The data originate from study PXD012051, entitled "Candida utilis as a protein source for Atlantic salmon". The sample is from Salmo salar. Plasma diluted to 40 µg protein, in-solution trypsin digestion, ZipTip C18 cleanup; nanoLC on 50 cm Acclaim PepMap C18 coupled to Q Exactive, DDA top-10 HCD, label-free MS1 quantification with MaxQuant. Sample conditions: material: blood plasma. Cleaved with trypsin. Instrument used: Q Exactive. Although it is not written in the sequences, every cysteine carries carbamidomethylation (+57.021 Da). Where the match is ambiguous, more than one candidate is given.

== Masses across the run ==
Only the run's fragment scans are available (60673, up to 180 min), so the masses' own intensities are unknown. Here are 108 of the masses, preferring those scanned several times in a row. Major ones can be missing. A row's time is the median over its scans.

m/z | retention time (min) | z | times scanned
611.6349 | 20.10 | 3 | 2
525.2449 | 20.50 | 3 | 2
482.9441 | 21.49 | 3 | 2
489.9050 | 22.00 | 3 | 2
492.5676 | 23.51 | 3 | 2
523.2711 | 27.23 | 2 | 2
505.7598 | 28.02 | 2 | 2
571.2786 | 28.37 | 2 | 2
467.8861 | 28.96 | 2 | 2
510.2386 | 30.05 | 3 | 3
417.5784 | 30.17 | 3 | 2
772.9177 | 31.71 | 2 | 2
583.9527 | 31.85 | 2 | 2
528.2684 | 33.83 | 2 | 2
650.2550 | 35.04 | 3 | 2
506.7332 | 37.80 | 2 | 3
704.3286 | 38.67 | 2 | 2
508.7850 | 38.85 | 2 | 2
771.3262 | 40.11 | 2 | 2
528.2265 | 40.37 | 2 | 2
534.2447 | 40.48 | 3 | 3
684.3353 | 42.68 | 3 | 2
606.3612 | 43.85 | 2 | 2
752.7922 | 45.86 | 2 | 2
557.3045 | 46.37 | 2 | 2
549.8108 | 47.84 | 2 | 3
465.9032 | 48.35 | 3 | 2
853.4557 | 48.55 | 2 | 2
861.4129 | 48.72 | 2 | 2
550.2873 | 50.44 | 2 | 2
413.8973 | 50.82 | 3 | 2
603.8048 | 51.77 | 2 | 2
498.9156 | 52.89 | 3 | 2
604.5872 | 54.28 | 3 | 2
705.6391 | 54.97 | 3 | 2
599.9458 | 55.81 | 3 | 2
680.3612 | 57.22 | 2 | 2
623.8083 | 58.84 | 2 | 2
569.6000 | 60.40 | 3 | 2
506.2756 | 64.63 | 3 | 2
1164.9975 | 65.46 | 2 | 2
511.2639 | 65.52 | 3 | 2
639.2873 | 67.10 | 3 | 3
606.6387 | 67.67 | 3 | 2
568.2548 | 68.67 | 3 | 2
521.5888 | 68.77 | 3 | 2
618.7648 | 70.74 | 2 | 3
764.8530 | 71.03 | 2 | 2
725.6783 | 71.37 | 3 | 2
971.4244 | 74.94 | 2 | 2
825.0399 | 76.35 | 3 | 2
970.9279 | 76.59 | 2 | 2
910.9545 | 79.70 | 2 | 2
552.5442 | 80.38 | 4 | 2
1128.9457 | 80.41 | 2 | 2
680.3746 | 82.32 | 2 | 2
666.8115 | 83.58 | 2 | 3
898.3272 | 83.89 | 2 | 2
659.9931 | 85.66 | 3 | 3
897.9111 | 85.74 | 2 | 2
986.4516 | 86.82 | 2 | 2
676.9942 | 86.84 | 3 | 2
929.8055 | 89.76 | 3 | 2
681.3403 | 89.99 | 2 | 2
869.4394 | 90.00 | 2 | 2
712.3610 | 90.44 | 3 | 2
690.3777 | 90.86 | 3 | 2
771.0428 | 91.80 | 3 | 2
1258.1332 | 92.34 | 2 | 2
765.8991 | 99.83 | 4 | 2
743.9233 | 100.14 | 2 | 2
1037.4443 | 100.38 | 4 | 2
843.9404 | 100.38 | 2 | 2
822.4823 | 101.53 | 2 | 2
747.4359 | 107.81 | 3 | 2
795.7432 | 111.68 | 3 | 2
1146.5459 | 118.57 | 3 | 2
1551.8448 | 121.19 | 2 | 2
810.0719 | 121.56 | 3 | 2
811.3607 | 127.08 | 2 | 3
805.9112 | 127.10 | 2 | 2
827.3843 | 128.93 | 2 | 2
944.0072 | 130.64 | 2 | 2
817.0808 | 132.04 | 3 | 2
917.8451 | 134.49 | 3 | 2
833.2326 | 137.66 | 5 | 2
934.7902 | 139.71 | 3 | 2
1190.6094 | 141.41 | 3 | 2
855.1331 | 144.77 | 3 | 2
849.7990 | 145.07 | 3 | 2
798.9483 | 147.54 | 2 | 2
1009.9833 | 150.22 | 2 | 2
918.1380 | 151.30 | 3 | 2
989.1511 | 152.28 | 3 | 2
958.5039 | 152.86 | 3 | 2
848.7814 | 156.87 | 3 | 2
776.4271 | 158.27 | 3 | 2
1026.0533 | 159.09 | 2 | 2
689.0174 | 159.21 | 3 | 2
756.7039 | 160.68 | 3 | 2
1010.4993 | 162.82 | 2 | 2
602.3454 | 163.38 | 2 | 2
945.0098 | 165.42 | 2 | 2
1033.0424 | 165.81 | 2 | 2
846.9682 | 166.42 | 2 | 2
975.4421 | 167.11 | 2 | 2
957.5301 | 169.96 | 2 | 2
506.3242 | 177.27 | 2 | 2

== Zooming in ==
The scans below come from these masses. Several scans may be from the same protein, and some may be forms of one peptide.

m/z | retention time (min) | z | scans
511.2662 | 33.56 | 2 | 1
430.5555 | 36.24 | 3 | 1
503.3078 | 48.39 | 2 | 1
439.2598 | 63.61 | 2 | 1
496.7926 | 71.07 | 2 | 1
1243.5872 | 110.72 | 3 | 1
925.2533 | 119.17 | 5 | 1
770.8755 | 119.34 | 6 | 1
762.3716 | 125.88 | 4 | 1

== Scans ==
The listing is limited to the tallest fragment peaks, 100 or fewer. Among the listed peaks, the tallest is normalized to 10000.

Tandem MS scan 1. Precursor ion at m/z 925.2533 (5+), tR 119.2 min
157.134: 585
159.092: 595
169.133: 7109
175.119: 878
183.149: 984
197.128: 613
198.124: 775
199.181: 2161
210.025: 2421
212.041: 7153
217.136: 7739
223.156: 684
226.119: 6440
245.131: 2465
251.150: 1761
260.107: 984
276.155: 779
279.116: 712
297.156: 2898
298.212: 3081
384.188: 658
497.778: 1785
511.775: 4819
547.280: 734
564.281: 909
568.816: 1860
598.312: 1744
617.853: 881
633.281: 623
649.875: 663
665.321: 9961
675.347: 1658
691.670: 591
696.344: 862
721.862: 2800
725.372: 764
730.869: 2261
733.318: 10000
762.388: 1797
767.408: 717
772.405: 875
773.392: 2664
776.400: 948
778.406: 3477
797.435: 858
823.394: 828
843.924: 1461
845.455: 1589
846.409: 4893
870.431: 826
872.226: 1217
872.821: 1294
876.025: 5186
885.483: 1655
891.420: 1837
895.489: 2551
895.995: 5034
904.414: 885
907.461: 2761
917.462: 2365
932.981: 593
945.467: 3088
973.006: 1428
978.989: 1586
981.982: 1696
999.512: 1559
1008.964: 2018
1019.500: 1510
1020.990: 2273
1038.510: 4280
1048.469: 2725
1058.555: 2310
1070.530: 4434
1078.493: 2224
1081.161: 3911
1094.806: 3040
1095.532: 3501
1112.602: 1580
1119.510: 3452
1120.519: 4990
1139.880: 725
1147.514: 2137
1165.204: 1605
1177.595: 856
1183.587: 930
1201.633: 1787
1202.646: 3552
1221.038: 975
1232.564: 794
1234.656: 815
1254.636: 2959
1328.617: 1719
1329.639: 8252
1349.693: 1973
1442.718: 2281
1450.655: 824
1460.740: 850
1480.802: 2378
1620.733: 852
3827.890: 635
Call: IMPQASFLQLHIVSETVADVFHDCCKDQPGHLVLPCAEEK at M+3 85%
Protein: Albumin 2-like (LOC106570911, A0A1S3M7K5)
Assignments: {"217.136": "a_2+", "245.131": "b_2+", "276.155": "y_2+", "297.156": "int. PQA", "384.188": "int. PQAS", "598.312": "y_10++", "675.347": "y_12++", "730.869": "y_13-NH3++", "733.318": "y_6+", "846.409": "y_7+", "945.467": "y_8+", "999.512": "b_9-NH3+", "1058.555": "y_9+", "1078.493": "y_18++", "1177.595": "y_10-H2O+", "1349.693": "y_12+", "1460.740": "y_13-NH3+", "1620.733": "y_28++"}

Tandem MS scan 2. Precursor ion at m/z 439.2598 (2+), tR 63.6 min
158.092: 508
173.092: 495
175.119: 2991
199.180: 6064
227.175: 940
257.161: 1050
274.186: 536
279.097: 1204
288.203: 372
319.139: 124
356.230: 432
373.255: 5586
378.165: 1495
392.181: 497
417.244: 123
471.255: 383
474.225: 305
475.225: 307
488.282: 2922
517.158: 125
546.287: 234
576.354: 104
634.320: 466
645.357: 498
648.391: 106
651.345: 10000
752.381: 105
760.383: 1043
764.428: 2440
Call: LLYDVVR 99%
Protein: Albumin 2-like (LOC106570911, A0A1S3M7K5)
Assignments: {"158.092": "y_1-NH3+", "175.119": "y_1+", "199.180": "a_2+", "227.175": "b_2+", "257.161": "y_2-NH3+", "274.186": "y_2+", "279.097": "int. YD", "356.230": "y_3-NH3+", "373.255": "y_3+", "378.165": "int. YDV", "392.181": "int. LYD", "471.255": "y_4-NH3+", "488.282": "y_4+", "634.320": "y_5-NH3+", "651.345": "y_5+", "764.428": "y_6+"}

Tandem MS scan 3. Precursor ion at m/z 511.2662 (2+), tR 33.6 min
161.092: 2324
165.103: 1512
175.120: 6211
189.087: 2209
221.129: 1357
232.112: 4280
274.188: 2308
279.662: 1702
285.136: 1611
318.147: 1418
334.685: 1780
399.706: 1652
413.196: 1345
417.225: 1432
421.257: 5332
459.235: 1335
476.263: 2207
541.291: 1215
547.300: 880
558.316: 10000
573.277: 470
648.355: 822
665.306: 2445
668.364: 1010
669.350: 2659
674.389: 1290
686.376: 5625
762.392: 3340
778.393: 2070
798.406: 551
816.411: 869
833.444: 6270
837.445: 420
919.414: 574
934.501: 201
Call: STFQHFVR 99%
Protein: Albumin 2-like (LOC106570911, A0A1S3M7K5)
Assignments: {"161.092": "a_2+", "175.120": "y_1+", "189.087": "b_2+", "274.188": "y_2+", "279.662": "y_4++", "285.136": "int. HF", "318.147": "b_3-H2O+", "413.196": "int. FQH", "417.225": "y_6++", "421.257": "y_3+", "459.235": "y_7-NH3++", "541.291": "y_4-NH3+", "558.316": "y_4+", "669.350": "y_5-NH3+", "686.376": "y_5+", "816.411": "y_6-NH3+", "833.444": "y_6+"}

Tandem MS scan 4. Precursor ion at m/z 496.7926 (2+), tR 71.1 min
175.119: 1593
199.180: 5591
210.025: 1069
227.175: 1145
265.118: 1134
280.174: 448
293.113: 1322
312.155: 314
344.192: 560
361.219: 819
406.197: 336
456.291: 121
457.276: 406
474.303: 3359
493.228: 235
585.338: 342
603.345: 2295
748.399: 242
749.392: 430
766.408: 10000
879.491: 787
Call: LIYELSVR 99%
Protein: Albumin 2-like (LOC106570911, A0A1S3M7K5)
Assignments: {"175.119": "y_1+", "199.180": "a_2+", "227.175": "b_2+", "265.118": "int. YE-CO", "293.113": "int. YE", "344.192": "y_3-NH3+", "361.219": "y_3+", "406.197": "int. IYE", "456.291": "y_4-H2O+", "457.276": "y_4-NH3+", "474.303": "y_4+", "493.228": "int. YELS", "585.338": "y_5-H2O+", "603.345": "y_5+", "748.399": "y_6-H2O+", "766.408": "y_6+", "879.491": "y_7+"}

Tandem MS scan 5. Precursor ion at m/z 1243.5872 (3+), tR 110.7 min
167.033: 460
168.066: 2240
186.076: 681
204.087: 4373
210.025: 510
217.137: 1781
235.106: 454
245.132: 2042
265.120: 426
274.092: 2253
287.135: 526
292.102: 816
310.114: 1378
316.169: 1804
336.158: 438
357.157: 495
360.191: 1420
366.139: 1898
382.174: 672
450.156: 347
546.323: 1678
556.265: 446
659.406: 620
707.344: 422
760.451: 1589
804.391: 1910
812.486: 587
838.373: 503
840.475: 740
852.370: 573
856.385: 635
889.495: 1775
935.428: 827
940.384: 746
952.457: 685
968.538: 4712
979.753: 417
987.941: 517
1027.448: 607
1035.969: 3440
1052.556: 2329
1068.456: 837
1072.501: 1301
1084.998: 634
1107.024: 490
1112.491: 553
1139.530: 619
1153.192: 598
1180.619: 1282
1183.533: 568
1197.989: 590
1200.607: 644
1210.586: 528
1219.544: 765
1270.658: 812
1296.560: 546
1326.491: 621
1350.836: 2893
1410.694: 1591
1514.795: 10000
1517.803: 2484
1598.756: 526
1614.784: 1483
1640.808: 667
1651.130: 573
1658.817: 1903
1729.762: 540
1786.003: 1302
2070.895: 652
Call: RPCILSIQPDTEFTPPELDANDFHMGPELCTK 90%
Protein: Albumin 2-like (LOC106570911, A0A1S3M7K5)
Assignments: {"804.391": "y_7+", "812.486": "a_7+", "840.475": "b_7+", "935.428": "y_8+", "968.538": "b_8+", "1027.448": "y_18-NH3++", "1035.969": "y_18++", "1072.501": "y_9+", "1180.619": "b_10+", "1219.544": "y_10+", "1410.694": "b_12+", "1640.808": "b_14-H2O+", "1658.817": "b_14+", "1729.762": "y_15-H2O+", "2070.895": "y_18+"}

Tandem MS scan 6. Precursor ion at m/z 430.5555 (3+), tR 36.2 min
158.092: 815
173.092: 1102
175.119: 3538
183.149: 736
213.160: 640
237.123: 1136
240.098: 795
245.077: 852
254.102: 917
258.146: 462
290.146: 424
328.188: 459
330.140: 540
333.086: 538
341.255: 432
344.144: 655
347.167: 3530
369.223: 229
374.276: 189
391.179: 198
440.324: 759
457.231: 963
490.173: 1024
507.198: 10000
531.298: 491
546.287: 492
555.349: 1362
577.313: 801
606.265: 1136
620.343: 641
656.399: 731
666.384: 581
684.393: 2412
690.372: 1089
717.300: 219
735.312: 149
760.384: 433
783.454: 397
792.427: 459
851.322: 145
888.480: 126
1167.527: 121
Call: KVLVDEVCGDR 99%
Protein: Albumin 2-like (LOC106570911, A0A1S3M7K5)
Assignments: {"158.092": "y_1-NH3+", "175.119": "y_1+", "213.160": "int. VL", "245.077": "int. DE", "254.102": "y_4++", "290.146": "y_2+", "328.188": "int. LVD", "330.140": "y_3-NH3+", "333.086": "int. CGD", "341.255": "b_3+", "344.144": "int. VDE", "347.167": "y_3+", "440.324": "b_4+", "457.231": "int. LVDE", "490.173": "y_4-NH3+", "507.198": "y_4+", "555.349": "b_5+", "606.265": "y_5+", "656.399": "a_6+", "666.384": "b_6-H2O+", "684.393": "b_6+", "717.300": "y_6-H2O+", "735.312": "y_6+", "783.454": "b_7+"}

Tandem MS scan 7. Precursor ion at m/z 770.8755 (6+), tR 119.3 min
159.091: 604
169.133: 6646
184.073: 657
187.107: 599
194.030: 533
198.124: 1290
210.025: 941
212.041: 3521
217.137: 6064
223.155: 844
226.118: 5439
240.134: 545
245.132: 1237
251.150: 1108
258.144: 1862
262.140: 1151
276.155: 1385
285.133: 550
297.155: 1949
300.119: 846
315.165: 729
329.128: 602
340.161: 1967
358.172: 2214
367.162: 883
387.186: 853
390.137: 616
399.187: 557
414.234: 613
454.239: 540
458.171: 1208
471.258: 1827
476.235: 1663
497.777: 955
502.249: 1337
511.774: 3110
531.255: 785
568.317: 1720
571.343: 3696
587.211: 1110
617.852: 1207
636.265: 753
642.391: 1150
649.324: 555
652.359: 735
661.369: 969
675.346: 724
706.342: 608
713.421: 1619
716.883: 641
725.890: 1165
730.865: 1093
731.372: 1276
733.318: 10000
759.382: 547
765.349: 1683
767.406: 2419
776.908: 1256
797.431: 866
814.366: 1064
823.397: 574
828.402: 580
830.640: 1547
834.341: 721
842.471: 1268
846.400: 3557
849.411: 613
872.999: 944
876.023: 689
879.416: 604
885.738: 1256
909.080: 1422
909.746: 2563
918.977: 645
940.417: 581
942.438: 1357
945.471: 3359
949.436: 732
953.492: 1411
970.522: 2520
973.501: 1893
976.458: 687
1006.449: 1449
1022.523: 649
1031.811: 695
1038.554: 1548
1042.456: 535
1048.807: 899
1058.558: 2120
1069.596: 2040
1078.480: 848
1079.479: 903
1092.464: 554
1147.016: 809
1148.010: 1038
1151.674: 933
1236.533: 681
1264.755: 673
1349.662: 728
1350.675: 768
Call: IMPQASFLQLHIVSETVADVFHDCCKDQPGHLVLPCAEEK at M+1 80%
Protein: Albumin 2-like (LOC106570911, A0A1S3M7K5), if the peptide is right
Assignments: {"217.137": "a_2+", "245.132": "b_2+", "258.144": "y_2-H2O+", "276.155": "y_2+", "297.155": "int. PQA", "329.128": "int. PCA", "367.162": "y_6++", "387.186": "y_3-H2O+", "458.171": "int. PCAE", "476.235": "y_4+", "531.255": "int. PQASF", "587.211": "int. PCAEE", "636.265": "y_5+", "675.346": "y_12++", "730.865": "y_13-NH3++", "731.372": "y_13-NH3++ 13C", "733.318": "y_6+", "846.400": "y_7+", "909.080": "y_23+++", "945.471": "y_8+", "1058.558": "y_9+", "1078.480": "y_18++", "1147.016": "y_19++"}

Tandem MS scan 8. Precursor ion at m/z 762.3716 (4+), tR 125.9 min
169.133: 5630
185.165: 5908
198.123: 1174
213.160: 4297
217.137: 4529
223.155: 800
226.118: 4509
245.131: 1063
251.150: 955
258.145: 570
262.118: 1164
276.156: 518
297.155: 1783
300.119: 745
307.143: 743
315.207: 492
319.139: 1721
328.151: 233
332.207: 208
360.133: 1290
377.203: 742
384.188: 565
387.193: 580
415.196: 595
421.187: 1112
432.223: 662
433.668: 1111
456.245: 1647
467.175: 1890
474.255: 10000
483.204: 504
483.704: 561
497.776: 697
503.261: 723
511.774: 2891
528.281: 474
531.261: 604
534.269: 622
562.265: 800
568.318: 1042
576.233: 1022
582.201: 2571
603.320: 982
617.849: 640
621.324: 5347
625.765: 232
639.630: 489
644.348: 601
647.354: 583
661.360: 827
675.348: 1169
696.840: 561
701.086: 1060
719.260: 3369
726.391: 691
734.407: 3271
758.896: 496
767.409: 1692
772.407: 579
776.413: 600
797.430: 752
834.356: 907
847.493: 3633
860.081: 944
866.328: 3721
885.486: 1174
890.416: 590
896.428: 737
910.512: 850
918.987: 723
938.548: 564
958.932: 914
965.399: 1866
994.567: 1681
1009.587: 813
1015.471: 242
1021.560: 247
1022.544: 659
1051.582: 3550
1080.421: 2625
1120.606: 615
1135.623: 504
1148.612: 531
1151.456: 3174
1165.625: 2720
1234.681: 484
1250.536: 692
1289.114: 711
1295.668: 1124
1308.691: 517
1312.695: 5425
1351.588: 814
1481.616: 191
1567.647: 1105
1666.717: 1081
Call: IMPQASFLQLHIVSETVADVFHDCCK at M+1 95%
Protein: Albumin 2-like (LOC106570911, A0A1S3M7K5)
Assignments: {"217.137": "a_2+", "245.131": "b_2+", "297.155": "int. PQA", "307.143": "y_2+", "360.133": "y_5++", "384.188": "int. PQAS", "433.668": "y_6++", "467.175": "y_3+", "483.204": "y_7++", "483.704": "y_7++ 13C", "576.233": "y_9++", "582.201": "y_4+", "625.765": "y_10++", "639.630": "y_16+++", "701.086": "y_24++++", "719.260": "y_5+", "866.328": "y_6+", "890.416": "y_15++", "958.932": "y_16++", "965.399": "y_7+", "1015.471": "y_17++", "1080.421": "y_8+", "1151.456": "y_9+", "1250.536": "y_10+", "1351.588": "y_11+", "1567.647": "y_13+", "1666.717": "y_14+"}

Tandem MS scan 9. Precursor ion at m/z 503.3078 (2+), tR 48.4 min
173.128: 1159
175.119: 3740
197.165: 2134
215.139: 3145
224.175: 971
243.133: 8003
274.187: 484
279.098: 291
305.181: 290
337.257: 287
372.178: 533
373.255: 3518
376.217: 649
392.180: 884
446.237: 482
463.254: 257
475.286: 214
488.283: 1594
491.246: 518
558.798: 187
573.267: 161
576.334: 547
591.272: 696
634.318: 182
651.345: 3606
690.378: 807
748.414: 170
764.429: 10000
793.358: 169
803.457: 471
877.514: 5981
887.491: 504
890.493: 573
Compared with scan 2, the neutral mass is about 128.10 Da heavier. Recurring here: that scan's y_1+, y_2+, y_3+, y_4+, y_5+ and y_6+.
Call: KLLYDVVR 99%
Protein: Albumin 2-like (LOC106570911, A0A1S3M7K5)
Assignments: {"175.119": "y_1+", "224.175": "b_2-H2O+", "274.187": "y_2+", "279.098": "int. YD", "337.257": "b_3-H2O+", "373.255": "y_3+", "392.180": "int. LYD", "488.283": "y_4+", "491.246": "int. LYDV", "634.318": "y_5-NH3+", "651.345": "y_5+", "764.429": "y_6+", "877.514": "y_7+"}

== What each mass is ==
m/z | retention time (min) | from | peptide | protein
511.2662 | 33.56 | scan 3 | STFQHFVR | Albumin 2-like (A0A1S3M7K5)
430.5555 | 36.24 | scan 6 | KVLVDEVCGDR | Albumin 2-like (A0A1S3M7K5)
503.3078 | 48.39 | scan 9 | KLLYDVVR | Albumin 2-like (A0A1S3M7K5)
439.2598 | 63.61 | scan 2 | LLYDVVR | Albumin 2-like (A0A1S3M7K5)
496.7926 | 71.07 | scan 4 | LIYELSVR | Albumin 2-like (A0A1S3M7K5)
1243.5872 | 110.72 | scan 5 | RPCILSIQPDTEFTPPELDANDFHMGPELCTK | Albumin 2-like (A0A1S3M7K5)
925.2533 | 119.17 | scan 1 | IMPQASFLQLHIVSETVADVFHDCCKDQPGHLVLPCAEEK at M+3 | Albumin 2-like (A0A1S3M7K5)
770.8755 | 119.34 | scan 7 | IMPQASFLQLHIVSETVADVFHDCCKDQPGHLVLPCAEEK at M+1 (uncertain) | Albumin 2-like (A0A1S3M7K5), if the peptide is right
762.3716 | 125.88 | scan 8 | IMPQASFLQLHIVSETVADVFHDCCK at M+1 | Albumin 2-like (A0A1S3M7K5)

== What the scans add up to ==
- Scans 1, 2, 3, 4, 5, 6, 8 and 9: 8 peptides of Albumin 2-like (LOC106570911, A0A1S3M7K5). These scans cover residues 201-208, 276-286, 350-357, 436-475, 508-539 and 550-557 of its 608 residues. Scan 7 may belong here too.